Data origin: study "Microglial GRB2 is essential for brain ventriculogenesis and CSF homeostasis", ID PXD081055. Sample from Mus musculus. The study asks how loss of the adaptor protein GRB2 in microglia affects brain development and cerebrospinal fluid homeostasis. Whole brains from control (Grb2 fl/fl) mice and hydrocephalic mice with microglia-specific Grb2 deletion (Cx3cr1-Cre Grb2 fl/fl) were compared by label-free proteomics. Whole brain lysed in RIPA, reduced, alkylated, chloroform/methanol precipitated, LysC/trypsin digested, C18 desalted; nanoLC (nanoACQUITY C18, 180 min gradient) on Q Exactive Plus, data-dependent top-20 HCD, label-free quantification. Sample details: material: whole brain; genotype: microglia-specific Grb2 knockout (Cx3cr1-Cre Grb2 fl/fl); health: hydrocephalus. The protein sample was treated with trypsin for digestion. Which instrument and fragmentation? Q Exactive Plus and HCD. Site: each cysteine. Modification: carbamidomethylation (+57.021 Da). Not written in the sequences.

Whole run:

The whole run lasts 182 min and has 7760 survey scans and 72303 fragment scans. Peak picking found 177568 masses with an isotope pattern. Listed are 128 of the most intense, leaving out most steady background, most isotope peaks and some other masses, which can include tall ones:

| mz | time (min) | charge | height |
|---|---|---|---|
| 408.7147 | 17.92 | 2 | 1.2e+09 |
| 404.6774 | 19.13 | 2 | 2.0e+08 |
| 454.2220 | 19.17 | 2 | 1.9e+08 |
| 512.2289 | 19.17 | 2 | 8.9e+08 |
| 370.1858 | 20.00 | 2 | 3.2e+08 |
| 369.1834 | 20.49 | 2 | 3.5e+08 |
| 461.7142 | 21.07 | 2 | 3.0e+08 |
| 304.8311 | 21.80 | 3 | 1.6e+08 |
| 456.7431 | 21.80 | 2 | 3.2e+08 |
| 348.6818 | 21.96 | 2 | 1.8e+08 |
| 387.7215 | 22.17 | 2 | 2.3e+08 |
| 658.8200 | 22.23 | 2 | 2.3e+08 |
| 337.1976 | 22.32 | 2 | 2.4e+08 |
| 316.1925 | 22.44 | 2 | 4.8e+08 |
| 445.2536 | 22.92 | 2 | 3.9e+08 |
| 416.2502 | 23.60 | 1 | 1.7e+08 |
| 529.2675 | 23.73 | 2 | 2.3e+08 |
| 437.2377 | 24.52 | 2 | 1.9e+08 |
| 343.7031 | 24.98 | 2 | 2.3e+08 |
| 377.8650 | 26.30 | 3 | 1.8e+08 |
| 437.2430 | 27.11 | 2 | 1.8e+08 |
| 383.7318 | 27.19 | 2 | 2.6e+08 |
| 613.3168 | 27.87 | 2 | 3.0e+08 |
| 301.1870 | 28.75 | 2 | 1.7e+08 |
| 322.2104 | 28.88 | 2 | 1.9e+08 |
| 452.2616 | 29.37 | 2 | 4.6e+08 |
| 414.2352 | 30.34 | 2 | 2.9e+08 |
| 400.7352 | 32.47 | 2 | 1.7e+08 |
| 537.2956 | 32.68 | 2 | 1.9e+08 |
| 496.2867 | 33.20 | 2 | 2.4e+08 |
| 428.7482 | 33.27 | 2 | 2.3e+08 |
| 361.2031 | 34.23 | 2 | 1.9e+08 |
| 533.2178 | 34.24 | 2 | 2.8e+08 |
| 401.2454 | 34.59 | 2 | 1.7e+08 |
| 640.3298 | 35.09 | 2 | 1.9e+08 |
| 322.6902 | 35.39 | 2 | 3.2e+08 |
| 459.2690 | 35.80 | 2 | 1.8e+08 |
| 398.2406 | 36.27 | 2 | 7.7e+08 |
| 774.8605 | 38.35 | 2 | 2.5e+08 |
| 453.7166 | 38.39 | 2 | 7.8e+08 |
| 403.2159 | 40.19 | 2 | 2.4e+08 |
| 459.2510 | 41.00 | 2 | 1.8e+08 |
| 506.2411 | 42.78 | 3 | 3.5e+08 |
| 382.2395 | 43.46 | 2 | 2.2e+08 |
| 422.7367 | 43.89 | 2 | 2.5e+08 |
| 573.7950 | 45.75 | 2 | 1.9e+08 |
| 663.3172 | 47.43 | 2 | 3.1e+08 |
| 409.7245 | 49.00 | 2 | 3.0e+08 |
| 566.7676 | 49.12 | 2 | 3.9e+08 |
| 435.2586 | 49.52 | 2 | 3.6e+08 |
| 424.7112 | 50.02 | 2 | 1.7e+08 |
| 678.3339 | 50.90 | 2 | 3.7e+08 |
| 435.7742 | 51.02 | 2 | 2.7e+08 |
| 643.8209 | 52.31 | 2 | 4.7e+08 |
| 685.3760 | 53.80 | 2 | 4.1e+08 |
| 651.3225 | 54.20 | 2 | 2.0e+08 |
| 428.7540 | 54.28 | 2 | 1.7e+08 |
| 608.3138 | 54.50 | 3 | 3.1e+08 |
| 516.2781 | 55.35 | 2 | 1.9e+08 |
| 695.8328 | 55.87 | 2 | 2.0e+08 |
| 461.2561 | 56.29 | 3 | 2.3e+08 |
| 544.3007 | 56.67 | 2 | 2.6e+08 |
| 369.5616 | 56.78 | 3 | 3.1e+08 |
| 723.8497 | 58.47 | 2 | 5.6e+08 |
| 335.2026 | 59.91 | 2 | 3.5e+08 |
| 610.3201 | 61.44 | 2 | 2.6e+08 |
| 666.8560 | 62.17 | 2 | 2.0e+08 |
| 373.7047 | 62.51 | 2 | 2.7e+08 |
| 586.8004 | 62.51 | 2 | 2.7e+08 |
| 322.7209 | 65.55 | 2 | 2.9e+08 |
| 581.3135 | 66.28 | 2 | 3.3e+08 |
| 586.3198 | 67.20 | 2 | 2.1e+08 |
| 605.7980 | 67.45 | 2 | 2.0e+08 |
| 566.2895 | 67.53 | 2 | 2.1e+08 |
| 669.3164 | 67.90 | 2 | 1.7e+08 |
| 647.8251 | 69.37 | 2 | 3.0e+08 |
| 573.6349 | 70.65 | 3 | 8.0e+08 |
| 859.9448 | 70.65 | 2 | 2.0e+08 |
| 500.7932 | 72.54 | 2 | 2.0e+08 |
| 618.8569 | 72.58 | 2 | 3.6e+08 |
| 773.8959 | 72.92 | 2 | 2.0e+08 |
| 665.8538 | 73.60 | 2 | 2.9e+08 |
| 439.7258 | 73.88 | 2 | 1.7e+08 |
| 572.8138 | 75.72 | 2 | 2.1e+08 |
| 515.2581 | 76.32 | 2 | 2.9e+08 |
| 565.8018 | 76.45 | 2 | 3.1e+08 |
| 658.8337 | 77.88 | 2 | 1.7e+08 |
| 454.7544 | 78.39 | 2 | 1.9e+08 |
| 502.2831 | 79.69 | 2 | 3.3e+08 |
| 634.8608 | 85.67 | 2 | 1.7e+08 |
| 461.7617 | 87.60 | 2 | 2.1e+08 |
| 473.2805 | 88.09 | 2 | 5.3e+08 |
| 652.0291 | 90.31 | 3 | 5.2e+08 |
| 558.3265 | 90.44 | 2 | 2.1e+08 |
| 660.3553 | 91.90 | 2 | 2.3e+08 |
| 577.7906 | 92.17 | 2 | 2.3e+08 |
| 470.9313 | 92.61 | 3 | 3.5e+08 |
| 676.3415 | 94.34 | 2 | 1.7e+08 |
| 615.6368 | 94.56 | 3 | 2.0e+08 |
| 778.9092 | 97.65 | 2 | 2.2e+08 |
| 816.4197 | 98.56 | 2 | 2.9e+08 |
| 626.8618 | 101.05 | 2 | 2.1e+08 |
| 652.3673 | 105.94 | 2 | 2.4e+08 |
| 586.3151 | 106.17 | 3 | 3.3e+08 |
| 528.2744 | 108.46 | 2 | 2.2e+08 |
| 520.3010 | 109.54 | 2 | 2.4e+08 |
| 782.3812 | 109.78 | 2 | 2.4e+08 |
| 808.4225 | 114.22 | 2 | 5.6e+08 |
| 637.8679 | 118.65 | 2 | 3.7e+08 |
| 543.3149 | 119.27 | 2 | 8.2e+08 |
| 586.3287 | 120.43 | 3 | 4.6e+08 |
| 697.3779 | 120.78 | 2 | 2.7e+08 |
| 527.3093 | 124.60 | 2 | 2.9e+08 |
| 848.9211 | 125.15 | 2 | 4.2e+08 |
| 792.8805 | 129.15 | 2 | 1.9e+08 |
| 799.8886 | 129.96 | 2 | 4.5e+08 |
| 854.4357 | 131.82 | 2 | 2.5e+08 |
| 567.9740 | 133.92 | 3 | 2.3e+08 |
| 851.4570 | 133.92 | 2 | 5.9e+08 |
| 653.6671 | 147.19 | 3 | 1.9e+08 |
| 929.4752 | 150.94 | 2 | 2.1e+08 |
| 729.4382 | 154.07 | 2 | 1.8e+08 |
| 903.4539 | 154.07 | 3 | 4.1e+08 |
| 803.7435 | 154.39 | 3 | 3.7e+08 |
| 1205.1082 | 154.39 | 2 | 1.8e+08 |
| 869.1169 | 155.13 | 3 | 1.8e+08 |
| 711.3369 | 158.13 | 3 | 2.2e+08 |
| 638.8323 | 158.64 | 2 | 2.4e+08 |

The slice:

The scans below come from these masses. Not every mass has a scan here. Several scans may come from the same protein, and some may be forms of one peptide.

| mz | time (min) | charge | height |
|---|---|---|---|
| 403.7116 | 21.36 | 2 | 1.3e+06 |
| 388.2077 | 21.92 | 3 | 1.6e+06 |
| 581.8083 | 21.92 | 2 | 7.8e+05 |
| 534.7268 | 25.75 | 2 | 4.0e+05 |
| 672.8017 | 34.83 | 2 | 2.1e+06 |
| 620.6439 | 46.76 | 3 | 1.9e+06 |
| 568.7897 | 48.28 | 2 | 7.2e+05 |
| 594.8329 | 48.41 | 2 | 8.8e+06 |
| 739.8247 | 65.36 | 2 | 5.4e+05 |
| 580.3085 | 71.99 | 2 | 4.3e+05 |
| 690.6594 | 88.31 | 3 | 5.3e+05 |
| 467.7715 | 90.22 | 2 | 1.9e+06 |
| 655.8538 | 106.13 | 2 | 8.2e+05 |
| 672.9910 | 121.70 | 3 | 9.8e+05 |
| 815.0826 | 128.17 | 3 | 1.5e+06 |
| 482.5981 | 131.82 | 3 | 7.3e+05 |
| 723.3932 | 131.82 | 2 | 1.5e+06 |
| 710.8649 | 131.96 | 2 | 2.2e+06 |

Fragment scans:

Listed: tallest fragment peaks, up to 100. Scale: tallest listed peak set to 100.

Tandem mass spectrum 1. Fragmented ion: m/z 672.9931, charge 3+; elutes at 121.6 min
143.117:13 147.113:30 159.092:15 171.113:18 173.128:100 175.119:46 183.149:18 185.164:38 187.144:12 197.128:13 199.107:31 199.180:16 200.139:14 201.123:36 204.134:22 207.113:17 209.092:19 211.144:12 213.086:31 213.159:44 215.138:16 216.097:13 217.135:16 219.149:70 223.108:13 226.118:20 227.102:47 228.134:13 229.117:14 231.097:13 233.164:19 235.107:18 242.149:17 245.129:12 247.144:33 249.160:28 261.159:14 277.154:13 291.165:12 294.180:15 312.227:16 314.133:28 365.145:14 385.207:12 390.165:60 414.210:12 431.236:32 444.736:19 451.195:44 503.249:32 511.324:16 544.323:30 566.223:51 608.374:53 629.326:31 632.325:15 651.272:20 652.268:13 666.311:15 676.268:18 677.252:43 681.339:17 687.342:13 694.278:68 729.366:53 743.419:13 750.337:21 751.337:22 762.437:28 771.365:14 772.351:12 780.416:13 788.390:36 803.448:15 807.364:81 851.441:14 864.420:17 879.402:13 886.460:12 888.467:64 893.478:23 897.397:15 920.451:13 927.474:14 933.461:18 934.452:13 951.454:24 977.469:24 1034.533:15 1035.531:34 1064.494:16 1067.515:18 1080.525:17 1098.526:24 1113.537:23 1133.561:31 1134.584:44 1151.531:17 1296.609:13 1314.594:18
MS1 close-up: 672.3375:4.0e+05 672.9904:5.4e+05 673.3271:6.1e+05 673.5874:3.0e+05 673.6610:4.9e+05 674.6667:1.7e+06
What each peak is: 147.11 (y1 +K), 291.17 (y3 +GS), 451.20 (y4 +C), 566.22 (y5 +D), 694.28 (y6 +Q), 807.36 (y7 +L), 920.45 (y8 +L), 977.47 (y9 +G), 1064.49 (y10 +S), 1151.53 (y11 +S), 1314.59 (y12 +Y), 201.12 (b2 +SL), 676.27 (y6-H2O), 677.25 (y6-NH3), 173.13 (a2), 390.17 (int. PEY), 503.25 (int. LPEY), 666.31 (int. PEYLY)
Candidate: SLPEYLYSSGLLQDCGSK
How sure: high
Not ruled out: none close
Source protein: Acyl-coenzyme A thioesterase MBLAC2 (Mblac2, Q8BL86)

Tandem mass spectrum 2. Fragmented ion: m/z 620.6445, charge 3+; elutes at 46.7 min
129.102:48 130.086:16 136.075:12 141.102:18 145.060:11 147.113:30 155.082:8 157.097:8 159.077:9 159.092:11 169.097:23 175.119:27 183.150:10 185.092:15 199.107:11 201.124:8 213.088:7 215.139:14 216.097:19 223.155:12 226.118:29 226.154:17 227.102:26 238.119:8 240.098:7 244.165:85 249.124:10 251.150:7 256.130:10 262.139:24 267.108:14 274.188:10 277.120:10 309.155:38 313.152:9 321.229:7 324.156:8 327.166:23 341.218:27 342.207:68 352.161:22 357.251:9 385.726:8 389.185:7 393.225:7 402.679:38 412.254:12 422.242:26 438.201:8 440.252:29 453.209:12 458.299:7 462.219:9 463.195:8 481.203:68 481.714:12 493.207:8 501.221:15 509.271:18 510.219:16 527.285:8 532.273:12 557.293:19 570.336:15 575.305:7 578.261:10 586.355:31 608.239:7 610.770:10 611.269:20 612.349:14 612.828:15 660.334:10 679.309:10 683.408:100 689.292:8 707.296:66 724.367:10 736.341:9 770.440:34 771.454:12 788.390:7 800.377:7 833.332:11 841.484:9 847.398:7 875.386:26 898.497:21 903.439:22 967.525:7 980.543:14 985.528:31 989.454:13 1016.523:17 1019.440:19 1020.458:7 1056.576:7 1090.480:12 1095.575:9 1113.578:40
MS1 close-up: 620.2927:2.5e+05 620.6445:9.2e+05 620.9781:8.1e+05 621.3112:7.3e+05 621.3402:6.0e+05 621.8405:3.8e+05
What each peak is: none made
Candidate: no reliable match

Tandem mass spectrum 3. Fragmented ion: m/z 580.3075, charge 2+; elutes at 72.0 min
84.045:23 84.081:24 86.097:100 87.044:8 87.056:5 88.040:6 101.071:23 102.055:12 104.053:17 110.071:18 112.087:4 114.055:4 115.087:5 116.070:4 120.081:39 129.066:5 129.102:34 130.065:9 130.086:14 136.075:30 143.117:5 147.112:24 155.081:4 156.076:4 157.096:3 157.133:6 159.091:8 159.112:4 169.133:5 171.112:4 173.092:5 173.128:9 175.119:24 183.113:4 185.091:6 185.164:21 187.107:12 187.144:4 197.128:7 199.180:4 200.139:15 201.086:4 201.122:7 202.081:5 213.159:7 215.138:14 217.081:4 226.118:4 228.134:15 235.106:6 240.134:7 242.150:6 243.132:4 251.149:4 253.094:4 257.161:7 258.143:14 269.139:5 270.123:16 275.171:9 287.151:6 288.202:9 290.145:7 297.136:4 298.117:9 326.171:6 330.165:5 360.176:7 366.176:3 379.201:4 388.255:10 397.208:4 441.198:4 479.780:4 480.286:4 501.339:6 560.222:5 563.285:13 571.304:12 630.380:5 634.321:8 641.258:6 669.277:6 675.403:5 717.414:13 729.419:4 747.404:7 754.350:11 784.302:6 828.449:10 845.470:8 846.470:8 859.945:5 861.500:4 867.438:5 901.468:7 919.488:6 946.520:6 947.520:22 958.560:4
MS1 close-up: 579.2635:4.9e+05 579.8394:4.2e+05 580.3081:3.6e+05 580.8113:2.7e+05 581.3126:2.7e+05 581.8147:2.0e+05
What each peak is: 147.11 (y1 +K), 275.17 (y2 +Q), 388.26 (y3 +L), 501.34 (y4 +L), 630.38 (y5 +E), 717.41 (y6 +S), 845.47 (y7 +Q), 129.10 (y1-H2O), 130.09 (y1-NH3), 257.16 (y2-H2O), 258.14 (y2-NH3), 828.45 (y7-NH3), 297.14 (b2-H2O), 298.12 (b2-NH3), 754.35 (b6-H2O), 867.44 (b7-H2O), 101.07 (a1), 287.15 (a2), 571.30 (p-H2O++), 330.17 (int. SEL), 84.05 (imm(E-H2O)), 84.08 (imm(K-NH3)), 86.10 (imm(L/I)), 102.06 (imm(E)), 159.09 (imm(W)), 846.47 (y7 isotope)
Candidate: QWQSELLQK
How sure: high
Not ruled out: none close
Source protein: BTB/POZ domain-containing protein KCTD8 (Kctd8, Q50H33)

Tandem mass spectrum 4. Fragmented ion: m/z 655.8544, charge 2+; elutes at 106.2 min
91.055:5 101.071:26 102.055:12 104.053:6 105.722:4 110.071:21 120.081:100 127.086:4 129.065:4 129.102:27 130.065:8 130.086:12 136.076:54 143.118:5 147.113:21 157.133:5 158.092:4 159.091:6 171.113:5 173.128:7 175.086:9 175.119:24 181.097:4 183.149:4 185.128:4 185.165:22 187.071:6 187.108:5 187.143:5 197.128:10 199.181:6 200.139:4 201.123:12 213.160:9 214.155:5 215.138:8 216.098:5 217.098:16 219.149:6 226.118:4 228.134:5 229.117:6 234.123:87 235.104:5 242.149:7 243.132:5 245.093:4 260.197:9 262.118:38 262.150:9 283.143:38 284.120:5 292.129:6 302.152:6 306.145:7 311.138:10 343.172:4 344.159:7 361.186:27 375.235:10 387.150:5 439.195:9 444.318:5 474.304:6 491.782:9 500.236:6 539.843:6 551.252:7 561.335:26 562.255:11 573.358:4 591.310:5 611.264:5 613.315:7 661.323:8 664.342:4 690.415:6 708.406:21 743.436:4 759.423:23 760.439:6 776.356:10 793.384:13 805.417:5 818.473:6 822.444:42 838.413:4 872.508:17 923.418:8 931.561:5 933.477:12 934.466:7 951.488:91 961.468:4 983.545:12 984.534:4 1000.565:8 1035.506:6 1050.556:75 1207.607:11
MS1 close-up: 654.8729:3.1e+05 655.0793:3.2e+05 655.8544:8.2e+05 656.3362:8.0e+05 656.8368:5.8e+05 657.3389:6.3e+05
What each peak is: 147.11 (y1 +K), 260.20 (y2 +L), 444.32 (y4 +AL), 573.36 (y5 +E), 759.42 (y7 +GE), 872.51 (y8 +L), 1000.57 (y9 +Q), 311.14 (b2 +FY), 439.20 (b3 +Q), 129.10 (y1-H2O), 130.09 (y1-NH3), 983.55 (y9-NH3), 491.78 (y9-H2O++), 283.14 (a2), 387.15 (int. GEEA), 101.07 (imm(Q)), 102.06 (imm(E)), 120.08 (imm(F)), 136.08 (imm(Y))
Candidate: FYQLGEEALLK
How sure: high
Not ruled out: none close
Source protein: Potassium voltage-gated channel subfamily A member 4 (Kcna4, Q61423)
Apparently also in the isolation window: NFVENFSVISR (2+), giving 175.12 (y1), 262.12 (b2), 262.15 (y2), 361.19 (b3), 375.24 (y3), 474.30 (y4), 561.34 (y5), 708.41 (y6), 822.44 (y7), 951.49 (y8), 1050.56 (y9)

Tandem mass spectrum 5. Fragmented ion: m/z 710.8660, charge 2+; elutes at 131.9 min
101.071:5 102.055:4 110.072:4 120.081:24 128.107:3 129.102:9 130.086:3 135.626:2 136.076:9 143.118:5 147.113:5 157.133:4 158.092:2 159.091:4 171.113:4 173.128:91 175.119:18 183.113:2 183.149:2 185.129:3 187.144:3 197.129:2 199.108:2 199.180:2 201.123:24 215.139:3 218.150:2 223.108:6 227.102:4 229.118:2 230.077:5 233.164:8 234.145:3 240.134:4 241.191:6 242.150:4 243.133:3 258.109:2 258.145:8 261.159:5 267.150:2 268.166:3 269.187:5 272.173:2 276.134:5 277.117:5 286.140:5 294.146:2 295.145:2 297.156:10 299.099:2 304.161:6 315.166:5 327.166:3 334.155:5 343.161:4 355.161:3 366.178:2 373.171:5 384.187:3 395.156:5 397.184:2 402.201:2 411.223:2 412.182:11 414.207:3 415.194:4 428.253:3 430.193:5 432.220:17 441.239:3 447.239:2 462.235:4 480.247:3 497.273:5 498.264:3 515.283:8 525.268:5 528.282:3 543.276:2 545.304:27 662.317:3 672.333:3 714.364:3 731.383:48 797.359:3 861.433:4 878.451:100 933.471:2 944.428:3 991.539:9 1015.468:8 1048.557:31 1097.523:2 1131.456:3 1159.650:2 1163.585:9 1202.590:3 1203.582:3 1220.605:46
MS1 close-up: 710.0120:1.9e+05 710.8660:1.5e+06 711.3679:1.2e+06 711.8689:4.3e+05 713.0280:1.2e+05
What each peak is: 175.12 (y1 +R), 304.16 (y2 +E), 432.22 (y3 +Q), 545.30 (y4 +I), 731.38 (y5 +W), 878.45 (y6 +F), 991.54 (y7 +I), 1048.56 (y8 +G), 1163.59 (y9 +D), 1220.61 (y10 +G), 201.12 (b2 +SL), 258.15 (b3 +G), 373.17 (b4 +D), 430.19 (b5 +G), 543.28 (b6 +I), 158.09 (y1-NH3), 414.21 (y3-H2O), 415.19 (y3-NH3), 528.28 (y4-NH3), 714.36 (y5-NH3), 861.43 (y6-NH3), 1202.59 (y10-H2O), 1203.58 (y10-NH3), 183.11 (b2-H2O), 240.13 (b3-H2O), 355.16 (b4-H2O), 412.18 (b5-H2O), 525.27 (b6-H2O), 672.33 (b7-H2O), 173.13 (a2), 402.20 (a5), 515.28 (a6), 143.12 (int. LG-CO), 171.11 (int. LG), 230.08 (int. GDG), 233.16 (int. IF-CO), 242.15 (int. IQ), 258.11 (int. QE), 261.16 (int. IF), 286.14 (int. LGD), 334.16 (int. FW), 343.16 (int. LGDG), 447.24 (int. IFW), 101.07 (imm(Q)), 102.06 (imm(E)), 120.08 (imm(F)), 159.09 (imm(W))
Candidate: SLGDGIFWIQER
How sure: high
Not ruled out: none close
Source protein: Acyl-coenzyme A thioesterase MBLAC2 (Mblac2, Q8BL86)

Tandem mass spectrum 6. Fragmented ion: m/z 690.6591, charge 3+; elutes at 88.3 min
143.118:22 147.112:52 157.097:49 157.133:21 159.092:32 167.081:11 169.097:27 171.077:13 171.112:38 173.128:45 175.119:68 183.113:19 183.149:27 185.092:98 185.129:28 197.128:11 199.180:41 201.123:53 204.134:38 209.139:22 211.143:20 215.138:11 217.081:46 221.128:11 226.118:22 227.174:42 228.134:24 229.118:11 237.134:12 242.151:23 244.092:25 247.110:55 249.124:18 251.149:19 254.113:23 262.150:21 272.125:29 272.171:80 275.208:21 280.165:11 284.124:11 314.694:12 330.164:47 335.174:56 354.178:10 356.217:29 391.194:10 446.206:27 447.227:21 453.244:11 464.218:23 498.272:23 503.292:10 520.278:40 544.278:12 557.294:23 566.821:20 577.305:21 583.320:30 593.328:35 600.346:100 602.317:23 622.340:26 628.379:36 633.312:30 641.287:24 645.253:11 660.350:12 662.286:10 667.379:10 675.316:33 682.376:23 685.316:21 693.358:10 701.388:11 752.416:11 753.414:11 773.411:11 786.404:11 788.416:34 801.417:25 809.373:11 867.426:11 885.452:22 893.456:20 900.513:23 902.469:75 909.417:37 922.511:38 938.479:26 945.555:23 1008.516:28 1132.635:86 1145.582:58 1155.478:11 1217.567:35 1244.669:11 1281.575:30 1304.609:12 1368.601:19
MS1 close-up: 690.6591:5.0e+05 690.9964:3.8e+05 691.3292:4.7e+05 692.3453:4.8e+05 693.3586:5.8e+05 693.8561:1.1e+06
What each peak is: 175.12 (y1 +R), 503.29 (y4 +TLN), 600.35 (y5 +P), 701.39 (y6 +T), 788.42 (y7 +S), 902.47 (y8 +N), 583.32 (y5-NH3), 885.45 (y8-NH3), 662.29 (b6-H2O)
Candidate: QTESSFMAGDINSTPTLNR with an M+1 precursor
How sure: fairly high
Not ruled out: none close
Source protein: Adhesion G protein-coupled receptor L1 (Adgrl1, Q80TR1)

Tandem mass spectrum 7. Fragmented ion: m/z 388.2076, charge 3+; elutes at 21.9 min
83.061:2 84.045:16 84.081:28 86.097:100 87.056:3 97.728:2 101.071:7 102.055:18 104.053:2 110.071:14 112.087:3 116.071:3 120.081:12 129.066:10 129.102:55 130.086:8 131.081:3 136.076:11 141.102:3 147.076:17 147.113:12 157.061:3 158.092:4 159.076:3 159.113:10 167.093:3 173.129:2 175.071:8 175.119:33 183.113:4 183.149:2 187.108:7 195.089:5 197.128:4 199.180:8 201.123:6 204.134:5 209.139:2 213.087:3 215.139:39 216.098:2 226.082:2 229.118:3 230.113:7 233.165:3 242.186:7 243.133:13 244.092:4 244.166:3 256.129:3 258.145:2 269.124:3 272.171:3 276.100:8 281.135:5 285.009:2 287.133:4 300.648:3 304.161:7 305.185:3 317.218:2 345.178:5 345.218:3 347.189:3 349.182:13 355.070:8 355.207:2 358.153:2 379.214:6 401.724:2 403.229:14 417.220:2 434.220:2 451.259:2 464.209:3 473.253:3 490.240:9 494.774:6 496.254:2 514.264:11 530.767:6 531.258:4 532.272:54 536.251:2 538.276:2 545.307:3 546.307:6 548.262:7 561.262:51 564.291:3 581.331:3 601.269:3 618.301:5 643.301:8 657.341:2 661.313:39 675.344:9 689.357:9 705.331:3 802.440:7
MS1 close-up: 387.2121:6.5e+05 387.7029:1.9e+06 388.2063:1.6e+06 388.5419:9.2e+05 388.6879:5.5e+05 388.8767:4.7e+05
What each peak is: 175.12 (y1 +R), 349.18 (y3 +SS), 464.21 (y4 +D), 561.26 (y5 +P), 281.14 (y5++), 689.36 (y6 +K), 345.18 (y6++), 802.44 (y7 +L), 401.72 (y7++), 451.26 (y8++ +V), 494.77 (y9++ +S), 175.07 (b2 +SS), 158.09 (y1-NH3), 157.06 (b2-H2O), 244.09 (b3-H2O), 147.08 (a2), 84.08 (imm(K-NH3)), 86.10 (imm(L/I)), 112.09 (imm(R-NH3))
Candidate: SSSVLKPDSSR
How sure: high
Not ruled out: none close
Source protein: Adhesion G protein-coupled receptor L1 (Adgrl1, Q80TR1)

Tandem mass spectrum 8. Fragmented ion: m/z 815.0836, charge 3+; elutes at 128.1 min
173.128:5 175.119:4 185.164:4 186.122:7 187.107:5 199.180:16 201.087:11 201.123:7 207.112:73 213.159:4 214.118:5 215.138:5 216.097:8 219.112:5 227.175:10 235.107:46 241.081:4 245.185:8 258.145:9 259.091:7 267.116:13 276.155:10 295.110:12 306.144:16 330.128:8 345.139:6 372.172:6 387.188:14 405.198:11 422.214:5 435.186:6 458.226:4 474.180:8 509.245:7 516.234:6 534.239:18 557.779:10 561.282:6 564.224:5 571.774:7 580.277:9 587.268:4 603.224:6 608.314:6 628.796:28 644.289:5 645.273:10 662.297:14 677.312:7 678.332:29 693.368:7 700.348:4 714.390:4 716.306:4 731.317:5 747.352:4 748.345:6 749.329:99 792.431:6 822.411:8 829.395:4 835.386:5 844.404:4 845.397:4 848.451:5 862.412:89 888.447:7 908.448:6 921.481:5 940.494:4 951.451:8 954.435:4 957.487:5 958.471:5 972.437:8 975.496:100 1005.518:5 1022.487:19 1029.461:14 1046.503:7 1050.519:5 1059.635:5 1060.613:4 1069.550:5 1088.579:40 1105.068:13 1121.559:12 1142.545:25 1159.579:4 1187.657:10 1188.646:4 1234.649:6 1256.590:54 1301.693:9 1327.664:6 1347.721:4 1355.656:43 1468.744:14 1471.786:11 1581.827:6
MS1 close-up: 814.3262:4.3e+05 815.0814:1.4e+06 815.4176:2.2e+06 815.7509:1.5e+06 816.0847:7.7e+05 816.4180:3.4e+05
What each peak is: 276.16 (y2 +EK), 405.20 (y3 +E), 534.24 (y4 +E), 662.30 (y5 +Q), 749.33 (y6 +S), 862.41 (y7 +I), 975.50 (y8 +L), 1088.58 (y9 +I), 1187.66 (y10 +V), 1301.69 (y11 +N), 1471.79 (y13 +GL), 848.45 (y15++ +SH), 1069.55 (y19++), 1105.07 (y20++ +A), 235.11 (b2 +AY), 306.14 (b3 +A), 435.19 (b4 +E), 564.22 (b5 +E), 677.31 (b6 +L), 748.35 (b7 +A), 835.39 (b8 +S), 972.44 (b9 +H), 1029.46 (b10 +G), 1142.55 (b11 +L), 571.77 (b11++), 1256.59 (b12 +N), 628.80 (b12++), 1355.66 (b13 +V), 678.33 (b13++), 1468.74 (b14 +I), 1581.83 (b15 +L), 258.15 (y2-H2O), 387.19 (y3-H2O), 644.29 (y5-H2O), 645.27 (y5-NH3), 731.32 (y6-H2O), 844.40 (y7-H2O), 957.49 (y8-H2O), 958.47 (y8-NH3), 954.44 (b9-H2O), 207.11 (a2), 1327.66 (a13), 173.13 (int. IS-CO), 185.16 (int. VI-CO), 186.12 (int. NV-CO), 199.18 (int. IL-CO), 201.09 (int. AE), 201.12 (int. IS), 213.16 (int. VI), 214.12 (int. NV), 216.10 (int. SQ), 227.18 (int. IL), 241.08 (int. EE-H2O), 259.09 (int. EE), 330.13 (int. AEE), 345.14 (int. SQE), 422.21 (int. HGLN), 458.23 (int. ISQE), 474.18 (int. SQEE)
Candidate: AYAEELASHGLNVILISQEEEK
How sure: high
Not ruled out: none close
Source protein: Inactive hydroxysteroid dehydrogenase-like protein 1 (Hsdl1, Q8BTX9)

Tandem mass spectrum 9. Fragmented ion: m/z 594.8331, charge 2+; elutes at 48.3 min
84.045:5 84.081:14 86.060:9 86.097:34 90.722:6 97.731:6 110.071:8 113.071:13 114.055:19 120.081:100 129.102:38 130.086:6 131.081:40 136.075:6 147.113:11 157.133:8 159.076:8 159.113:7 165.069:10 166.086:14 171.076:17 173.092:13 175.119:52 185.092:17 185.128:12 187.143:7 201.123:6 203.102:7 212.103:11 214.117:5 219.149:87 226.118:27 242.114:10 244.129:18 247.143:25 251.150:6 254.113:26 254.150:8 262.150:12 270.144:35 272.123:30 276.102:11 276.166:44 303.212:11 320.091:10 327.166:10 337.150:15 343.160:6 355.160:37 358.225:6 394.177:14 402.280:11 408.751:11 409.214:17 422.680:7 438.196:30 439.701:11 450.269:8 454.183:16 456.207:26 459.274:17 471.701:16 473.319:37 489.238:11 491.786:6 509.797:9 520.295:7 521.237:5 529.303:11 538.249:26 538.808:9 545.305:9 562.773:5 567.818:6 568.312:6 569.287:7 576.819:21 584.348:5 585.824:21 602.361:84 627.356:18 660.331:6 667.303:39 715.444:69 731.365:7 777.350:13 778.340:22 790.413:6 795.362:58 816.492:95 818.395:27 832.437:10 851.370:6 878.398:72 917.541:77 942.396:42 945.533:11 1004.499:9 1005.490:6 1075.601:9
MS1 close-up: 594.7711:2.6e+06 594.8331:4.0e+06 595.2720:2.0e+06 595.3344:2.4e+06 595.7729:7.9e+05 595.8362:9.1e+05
What each peak is: 175.12 (y1 +R), 303.21 (y2 +K), 402.28 (y3 +V), 473.32 (y4 +A), 602.36 (y5 +E), 715.44 (y6 +I), 358.23 (y6++), 816.49 (y7 +T), 408.75 (y7++), 917.54 (y8 +T), 459.27 (y8++), 509.80 (y9++ +T), 1075.60 (y10 +G), 114.06 (b1 +(ac)-A), 171.08 (b2 +G), 272.12 (b3 +T), 584.35 (y5-H2O), 450.27 (y8-H2O++), 529.30 (y10-H2O++), 254.11 (b3-H2O), 355.16 (b4-H2O), 456.21 (b5-H2O), 569.29 (b6-H2O), 86.06 (a1), 244.13 (a3), 585.82 (p-H2O++), 84.05 (imm(E-H2O)), 84.08 (imm(K-NH3)), 86.10 (imm(L/I))
Candidate: (ac)-AGTTTIEAVKR
How sure: high
Not ruled out: none close
Source protein: Isoform 2 of Tropomyosin alpha-3 chain (Tpm3, P21107-2) (or a close relative)
Apparently also in the isolation window: FVM(ox)QEEFSR (2+), giving 247.14 (b2), 262.15 (y2), 394.18 (b3), 667.30 (y5), 795.36 (y6), 942.40 (y7)

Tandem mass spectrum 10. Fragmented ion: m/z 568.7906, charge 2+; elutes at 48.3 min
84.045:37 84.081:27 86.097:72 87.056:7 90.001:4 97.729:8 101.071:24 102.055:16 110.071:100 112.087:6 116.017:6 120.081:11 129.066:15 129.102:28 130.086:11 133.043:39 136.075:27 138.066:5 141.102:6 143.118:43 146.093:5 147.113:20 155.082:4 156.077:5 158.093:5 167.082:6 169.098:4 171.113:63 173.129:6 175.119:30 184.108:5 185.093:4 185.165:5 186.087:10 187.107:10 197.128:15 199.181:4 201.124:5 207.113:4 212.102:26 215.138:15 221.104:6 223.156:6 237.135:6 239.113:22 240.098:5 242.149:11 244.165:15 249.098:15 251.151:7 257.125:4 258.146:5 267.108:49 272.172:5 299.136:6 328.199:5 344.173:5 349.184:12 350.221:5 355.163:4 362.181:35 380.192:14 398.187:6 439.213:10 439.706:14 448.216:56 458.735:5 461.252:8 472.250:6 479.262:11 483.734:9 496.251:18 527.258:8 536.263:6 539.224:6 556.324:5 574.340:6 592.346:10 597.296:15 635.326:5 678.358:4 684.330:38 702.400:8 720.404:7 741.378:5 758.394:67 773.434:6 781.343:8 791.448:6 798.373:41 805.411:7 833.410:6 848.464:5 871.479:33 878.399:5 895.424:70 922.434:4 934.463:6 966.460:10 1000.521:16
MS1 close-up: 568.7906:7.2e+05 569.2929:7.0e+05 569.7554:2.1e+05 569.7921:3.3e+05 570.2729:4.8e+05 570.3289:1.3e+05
What each peak is: 175.12 (y1 +R), 349.18 (y3 +SS), 496.25 (y4 +F), 597.30 (y5 +T), 684.33 (y6 +S), 798.37 (y7 +N), 895.42 (y8 +P), 448.22 (y8++), 966.46 (y9 +A), 483.73 (y9++), 171.11 (b2 +GL), 242.15 (b3 +A), 158.09 (y1-NH3), 781.34 (y7-NH3), 878.40 (y8-NH3), 439.21 (y8-H2O++), 439.71 (y8-NH3++), 143.12 (a2), 299.14 (int. PNS), 86.10 (imm(L/I)), 87.06 (imm(N)), 112.09 (imm(R-NH3)), 120.08 (imm(F))
Candidate: GLAPNSTFSSR
How sure: high
Not ruled out: none close
Source protein: 480-kDa ankyrinG (Ank3, W6PPR4)

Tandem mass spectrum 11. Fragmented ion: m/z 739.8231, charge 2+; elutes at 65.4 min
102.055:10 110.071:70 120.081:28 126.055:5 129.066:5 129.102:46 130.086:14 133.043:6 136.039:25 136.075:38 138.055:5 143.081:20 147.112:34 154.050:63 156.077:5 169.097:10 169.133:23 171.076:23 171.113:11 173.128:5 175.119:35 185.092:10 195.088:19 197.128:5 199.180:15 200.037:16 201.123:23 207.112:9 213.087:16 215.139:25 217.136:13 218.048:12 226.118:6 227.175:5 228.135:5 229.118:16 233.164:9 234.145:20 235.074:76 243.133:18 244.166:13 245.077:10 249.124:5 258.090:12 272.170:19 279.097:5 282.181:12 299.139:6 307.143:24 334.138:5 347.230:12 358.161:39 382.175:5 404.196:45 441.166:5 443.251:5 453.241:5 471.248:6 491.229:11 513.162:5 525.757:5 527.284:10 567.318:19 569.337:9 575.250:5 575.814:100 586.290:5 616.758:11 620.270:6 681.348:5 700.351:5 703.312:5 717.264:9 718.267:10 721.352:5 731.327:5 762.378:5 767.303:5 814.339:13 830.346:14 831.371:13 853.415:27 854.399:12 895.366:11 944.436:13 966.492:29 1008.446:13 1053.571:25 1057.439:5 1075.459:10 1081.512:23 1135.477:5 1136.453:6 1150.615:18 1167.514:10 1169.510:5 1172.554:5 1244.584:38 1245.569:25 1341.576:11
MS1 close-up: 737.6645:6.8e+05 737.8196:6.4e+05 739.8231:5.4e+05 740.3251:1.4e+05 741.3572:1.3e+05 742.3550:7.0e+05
What each peak is: 147.11 (y1 +K), 307.14 (y2 +C), 404.20 (y3 +P), 491.23 (y4 +S), 762.38 (y7 +ISA), 1341.58 (y12), 195.09 (b2 +HG), 717.26 (b6), 830.35 (b7 +I), 1075.46 (b10 +SAS), 129.10 (y1-H2O), 130.09 (y1-NH3), 1057.44 (b10-H2O), 102.06 (imm(E)), 110.07 (imm(H)), 120.08 (imm(F)), 133.04 (imm(C(cam)))
Candidate: HGMDEFISASPCK
How sure: high
Not ruled out: none close
Source protein: Calcium-dependent secretion activator 2 (Cadps2, Q8BYR5)

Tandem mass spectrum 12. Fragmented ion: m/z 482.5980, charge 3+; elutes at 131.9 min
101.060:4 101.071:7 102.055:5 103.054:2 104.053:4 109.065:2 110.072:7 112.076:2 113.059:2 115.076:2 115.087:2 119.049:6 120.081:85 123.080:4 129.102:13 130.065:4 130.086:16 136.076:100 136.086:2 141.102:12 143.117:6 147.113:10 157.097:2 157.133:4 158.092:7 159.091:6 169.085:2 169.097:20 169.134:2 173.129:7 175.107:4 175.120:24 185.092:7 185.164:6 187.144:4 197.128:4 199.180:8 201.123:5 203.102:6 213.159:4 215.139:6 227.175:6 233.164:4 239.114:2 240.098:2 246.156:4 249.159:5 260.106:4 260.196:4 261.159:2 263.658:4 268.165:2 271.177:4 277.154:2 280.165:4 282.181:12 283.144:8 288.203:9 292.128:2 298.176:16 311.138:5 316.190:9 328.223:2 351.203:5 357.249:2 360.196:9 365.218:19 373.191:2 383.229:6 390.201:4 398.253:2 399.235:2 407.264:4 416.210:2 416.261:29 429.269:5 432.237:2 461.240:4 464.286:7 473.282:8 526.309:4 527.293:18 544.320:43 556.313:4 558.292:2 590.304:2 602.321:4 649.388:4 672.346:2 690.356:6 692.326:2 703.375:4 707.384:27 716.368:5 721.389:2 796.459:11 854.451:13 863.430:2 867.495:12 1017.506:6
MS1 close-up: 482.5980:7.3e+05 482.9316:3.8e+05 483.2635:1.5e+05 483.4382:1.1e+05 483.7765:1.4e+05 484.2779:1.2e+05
What each peak is: 175.12 (y1 +R), 288.20 (y2 +L), 416.26 (y3 +Q), 544.32 (y4 +Q), 707.38 (y5 +Y), 854.45 (y6 +F), 1017.51 (y7 +Y), 203.10 (b2 +TT), 316.19 (b3 +L), 429.27 (b4 +L), 158.09 (y1-NH3), 271.18 (y2-NH3), 398.25 (y3-H2O), 399.24 (y3-NH3), 526.31 (y4-H2O), 527.29 (y4-NH3), 690.36 (y5-NH3), 185.09 (b2-H2O), 298.18 (b3-H2O), 721.39 (b6-H2O), 175.11 (a2), 187.14 (int. TL-CO), 197.13 (int. TL-H2O), 199.18 (int. LL-CO), 215.14 (int. TL), 227.18 (int. LL), 249.16 (int. LY-CO), 277.15 (int. LY), 283.14 (int. YF-CO), 292.13 (int. YQ), 311.14 (int. YF), 328.22 (int. TLL), 101.07 (imm(Q)), 120.08 (imm(F)), 136.08 (imm(Y))
Candidate: TTLLYFYQQLR
How sure: high
Not ruled out: none close
Source protein: Protein-tyrosine kinase 2-beta (Ptk2b, Q9QVP9)

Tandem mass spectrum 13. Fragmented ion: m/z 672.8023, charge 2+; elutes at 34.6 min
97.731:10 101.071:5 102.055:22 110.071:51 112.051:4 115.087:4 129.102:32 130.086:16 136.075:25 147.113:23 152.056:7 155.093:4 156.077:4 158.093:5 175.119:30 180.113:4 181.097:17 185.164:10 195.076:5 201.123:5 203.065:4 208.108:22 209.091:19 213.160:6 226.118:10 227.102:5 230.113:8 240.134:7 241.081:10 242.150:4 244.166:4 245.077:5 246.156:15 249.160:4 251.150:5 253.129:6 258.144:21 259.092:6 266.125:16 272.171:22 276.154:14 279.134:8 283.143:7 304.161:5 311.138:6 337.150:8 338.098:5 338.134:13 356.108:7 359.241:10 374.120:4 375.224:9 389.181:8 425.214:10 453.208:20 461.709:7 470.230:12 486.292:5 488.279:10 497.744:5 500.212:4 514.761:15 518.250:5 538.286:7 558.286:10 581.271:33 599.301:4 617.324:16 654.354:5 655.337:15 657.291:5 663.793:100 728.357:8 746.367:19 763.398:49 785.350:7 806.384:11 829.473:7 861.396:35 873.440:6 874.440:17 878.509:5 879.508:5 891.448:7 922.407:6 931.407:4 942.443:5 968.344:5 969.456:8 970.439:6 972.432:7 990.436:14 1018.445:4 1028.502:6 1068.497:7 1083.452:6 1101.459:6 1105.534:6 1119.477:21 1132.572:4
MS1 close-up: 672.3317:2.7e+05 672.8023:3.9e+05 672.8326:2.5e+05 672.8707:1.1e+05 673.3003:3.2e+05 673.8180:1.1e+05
What each peak is: 175.12 (y1 +R), 246.16 (y2 +A), 359.24 (y3 +L), 488.28 (y4 +E), 617.32 (y5 +E), 746.37 (y6 +E), 861.40 (y7 +D), 990.44 (y8 +E), 1119.48 (y9 +E), 226.12 (b2 +QP), 158.09 (y1-NH3), 728.36 (y6-H2O), 972.43 (y8-H2O), 1101.46 (y9-H2O), 208.11 (b2-H2O), 209.09 (b2-NH3), 337.15 (b3-H2O), 338.13 (b3-NH3), 968.34 (b8-H2O), 101.07 (a1), 663.79 (p-H2O++), 356.11 (int. EED-H2O), 374.12 (int. EED), 102.06 (imm(E))
Candidate: QPEEDEEELAR
How sure: high
Not ruled out: none close
Source protein: AP-3 complex subunit delta-1 (Ap3d1, O54774)

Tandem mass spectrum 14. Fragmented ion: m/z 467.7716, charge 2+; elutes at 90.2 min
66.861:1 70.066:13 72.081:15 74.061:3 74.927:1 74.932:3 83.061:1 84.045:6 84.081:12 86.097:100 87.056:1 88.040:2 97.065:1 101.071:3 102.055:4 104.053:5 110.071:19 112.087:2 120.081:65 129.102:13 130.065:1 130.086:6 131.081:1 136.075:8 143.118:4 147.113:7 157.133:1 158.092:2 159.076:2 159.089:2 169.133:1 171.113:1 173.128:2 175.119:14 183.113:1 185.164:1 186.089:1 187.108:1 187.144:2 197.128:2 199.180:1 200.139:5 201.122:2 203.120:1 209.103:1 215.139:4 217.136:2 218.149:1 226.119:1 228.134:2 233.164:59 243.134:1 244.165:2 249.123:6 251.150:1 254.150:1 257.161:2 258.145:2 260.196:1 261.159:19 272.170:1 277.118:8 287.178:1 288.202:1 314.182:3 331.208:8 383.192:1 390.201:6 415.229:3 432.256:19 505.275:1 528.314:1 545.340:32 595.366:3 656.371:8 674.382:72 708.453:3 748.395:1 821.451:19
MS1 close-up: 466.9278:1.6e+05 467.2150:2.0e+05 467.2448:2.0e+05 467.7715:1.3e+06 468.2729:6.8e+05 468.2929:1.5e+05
What each peak is: 175.12 (y1 +R), 331.21 (y3 +GV), 432.26 (y4 +T), 545.34 (y5 +L), 674.38 (y6 +E), 821.45 (y7 +F), 261.16 (b2 +LF), 390.20 (b3 +E), 158.09 (y1-NH3), 257.16 (y2-NH3), 314.18 (y3-NH3), 415.23 (y4-NH3), 528.31 (y5-NH3), 656.37 (y6-H2O), 233.16 (a2), 131.08 (int. TG-CO), 159.08 (int. TG), 187.14 (int. LT-CO), 197.13 (int. LT-H2O), 215.14 (int. LT), 243.13 (int. EL), 249.12 (int. FE-CO), 258.15 (int. TGV), 277.12 (int. FE), 72.08 (imm(V)), 74.06 (imm(T)), 84.05 (imm(E-H2O)), 86.10 (imm(L/I)), 102.06 (imm(E)), 112.09 (imm(R-NH3)), 120.08 (imm(F))
Candidate: LFELTGVR
How sure: high
Not ruled out: none close
Source protein: Lectin, mannose-binding 2-like (Lman2l, D3Z4P2)

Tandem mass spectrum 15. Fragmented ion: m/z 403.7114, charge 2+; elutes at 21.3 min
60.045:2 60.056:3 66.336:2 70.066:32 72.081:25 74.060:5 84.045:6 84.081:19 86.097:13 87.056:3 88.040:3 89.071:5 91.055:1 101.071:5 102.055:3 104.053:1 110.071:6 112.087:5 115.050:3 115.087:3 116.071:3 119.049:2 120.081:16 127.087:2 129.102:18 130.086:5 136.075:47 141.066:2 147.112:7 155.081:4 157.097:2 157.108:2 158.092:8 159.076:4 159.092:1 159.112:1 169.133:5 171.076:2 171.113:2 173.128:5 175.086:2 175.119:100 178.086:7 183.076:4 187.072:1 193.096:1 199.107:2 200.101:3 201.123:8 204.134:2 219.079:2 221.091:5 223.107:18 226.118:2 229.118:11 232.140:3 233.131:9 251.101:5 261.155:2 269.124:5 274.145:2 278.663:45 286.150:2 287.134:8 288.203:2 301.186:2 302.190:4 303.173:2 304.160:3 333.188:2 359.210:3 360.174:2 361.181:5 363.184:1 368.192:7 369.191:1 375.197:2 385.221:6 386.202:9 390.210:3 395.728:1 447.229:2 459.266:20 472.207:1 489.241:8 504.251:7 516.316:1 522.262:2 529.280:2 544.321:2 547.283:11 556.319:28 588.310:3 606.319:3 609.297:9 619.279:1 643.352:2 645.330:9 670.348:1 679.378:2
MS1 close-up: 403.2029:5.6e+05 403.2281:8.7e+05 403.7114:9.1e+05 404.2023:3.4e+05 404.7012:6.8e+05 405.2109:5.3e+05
What each peak is: 175.12 (y1 +R), 303.17 (y2 +Q), 459.27 (y4 +GV), 556.32 (y5 +P), 278.66 (y5++), 643.35 (y6 +S), 251.10 (b2 +YS), 157.11 (y1-H2O), 158.09 (y1-NH3), 286.15 (y2-NH3), 385.22 (y3-NH3), 223.11 (a2), 127.09 (int. PG-CO), 129.10 (int. GV-CO), 155.08 (int. PG), 157.10 (int. GV), 60.05 (imm(S)), 70.07 (imm(P)), 72.08 (imm(V)), 84.05 (imm(Q-NH3)), 101.07 (imm(Q)), 112.09 (imm(R-NH3)), 136.08 (imm(Y))
Candidate: YSPGVQR
How sure: fairly high
Not ruled out: none close
Source protein: Lectin, mannose-binding 2-like (Lman2l, D3Z4P2)

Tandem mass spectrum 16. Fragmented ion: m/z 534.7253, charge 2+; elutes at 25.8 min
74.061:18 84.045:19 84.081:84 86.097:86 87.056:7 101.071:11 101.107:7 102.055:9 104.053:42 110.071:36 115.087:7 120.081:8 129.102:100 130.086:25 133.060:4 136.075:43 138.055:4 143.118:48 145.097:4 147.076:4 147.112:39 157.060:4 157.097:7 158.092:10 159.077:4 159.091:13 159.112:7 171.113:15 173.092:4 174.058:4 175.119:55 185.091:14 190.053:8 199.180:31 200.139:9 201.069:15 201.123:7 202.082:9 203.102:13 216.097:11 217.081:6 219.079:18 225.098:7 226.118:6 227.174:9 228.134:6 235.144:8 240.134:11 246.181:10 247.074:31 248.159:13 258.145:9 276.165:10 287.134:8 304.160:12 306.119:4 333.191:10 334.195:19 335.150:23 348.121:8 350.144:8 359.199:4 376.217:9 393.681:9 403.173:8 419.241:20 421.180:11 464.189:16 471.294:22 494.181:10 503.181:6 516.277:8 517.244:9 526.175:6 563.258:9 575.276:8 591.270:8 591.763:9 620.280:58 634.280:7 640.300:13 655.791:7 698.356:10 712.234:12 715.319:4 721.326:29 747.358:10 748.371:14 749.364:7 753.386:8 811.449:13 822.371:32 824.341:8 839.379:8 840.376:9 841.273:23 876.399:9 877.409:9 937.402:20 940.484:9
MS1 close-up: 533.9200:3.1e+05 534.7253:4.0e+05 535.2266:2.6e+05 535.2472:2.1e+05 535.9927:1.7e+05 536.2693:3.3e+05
What each peak is: 175.12 (y1 +R), 335.15 (y2 +C), 464.19 (y3 +E), 563.26 (y4 +V), 620.28 (y5 +G), 721.33 (y6 +T), 822.37 (y7 +T), 937.40 (y8 +D), 247.07 (b2 +MD), 348.12 (b3 +T), 158.09 (y1-NH3), 403.17 (y7-NH3++), 219.08 (a2), 240.13 (int. TGV-H2O), 258.15 (int. TGV), 74.06 (imm(T)), 84.05 (imm(E-H2O)), 102.06 (imm(E)), 104.05 (imm(M))
Candidate: MDTTGVECR
How sure: high
Not ruled out: none close
Source protein: Adenylate cyclase type 9 (Adcy9, P51830)

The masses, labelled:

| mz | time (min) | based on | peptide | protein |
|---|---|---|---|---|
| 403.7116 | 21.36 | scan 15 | YSPGVQR | Lman2l |
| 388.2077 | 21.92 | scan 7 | SSSVLKPDSSR | Adgrl1 |
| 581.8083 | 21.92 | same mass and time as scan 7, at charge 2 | SSSVLKPDSSR | Adgrl1 |
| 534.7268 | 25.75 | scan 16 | MDTTGVECR | Adcy9 |
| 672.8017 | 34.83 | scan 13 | QPEEDEEELAR | Ap3d1 |
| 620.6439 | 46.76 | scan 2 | unknown | - |
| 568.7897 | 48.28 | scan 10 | GLAPNSTFSSR | Ank3 |
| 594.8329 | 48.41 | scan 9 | (ac)-AGTTTIEAVKR | Tpm3 (or a close relative) |
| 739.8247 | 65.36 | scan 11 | HGMDEFISASPCK | Cadps2 |
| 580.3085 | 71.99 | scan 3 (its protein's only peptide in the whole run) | QWQSELLQK | Kctd8 (rests on one peptide) |
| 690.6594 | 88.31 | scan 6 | QTESSFMAGDINSTPTLNR with an M+1 precursor | Adgrl1 |
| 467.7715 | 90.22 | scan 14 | LFELTGVR | Lman2l |
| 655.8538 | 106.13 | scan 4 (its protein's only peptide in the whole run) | FYQLGEEALLK | Kcna4 (rests on one peptide) |
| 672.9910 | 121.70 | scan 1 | SLPEYLYSSGLLQDCGSK | Mblac2 |
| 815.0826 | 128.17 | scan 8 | AYAEELASHGLNVILISQEEEK | Hsdl1 |
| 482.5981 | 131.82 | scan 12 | TTLLYFYQQLR | Ptk2b |
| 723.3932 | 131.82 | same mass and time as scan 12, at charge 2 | TTLLYFYQQLR | Ptk2b |
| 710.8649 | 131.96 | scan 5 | SLGDGIFWIQER | Mblac2 |

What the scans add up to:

- Scans 1 and 5: 2 peptides of Acyl-coenzyme A thioesterase MBLAC2 (Mblac2, Q8BL86). These scans cover residues 11-22 and 52-69 of its 279 residues.
- Scans 6 and 7: 2 peptides of Adhesion G protein-coupled receptor L1 (Adgrl1, Q80TR1). These scans cover residues 1026-1036 and 1154-1172 of its 1466 residues.
- Scans 14 and 15: 2 peptides of Lectin, mannose-binding 2-like (Lman2l, D3Z4P2). These scans cover residues 174-180 and 281-288 of its 358 residues.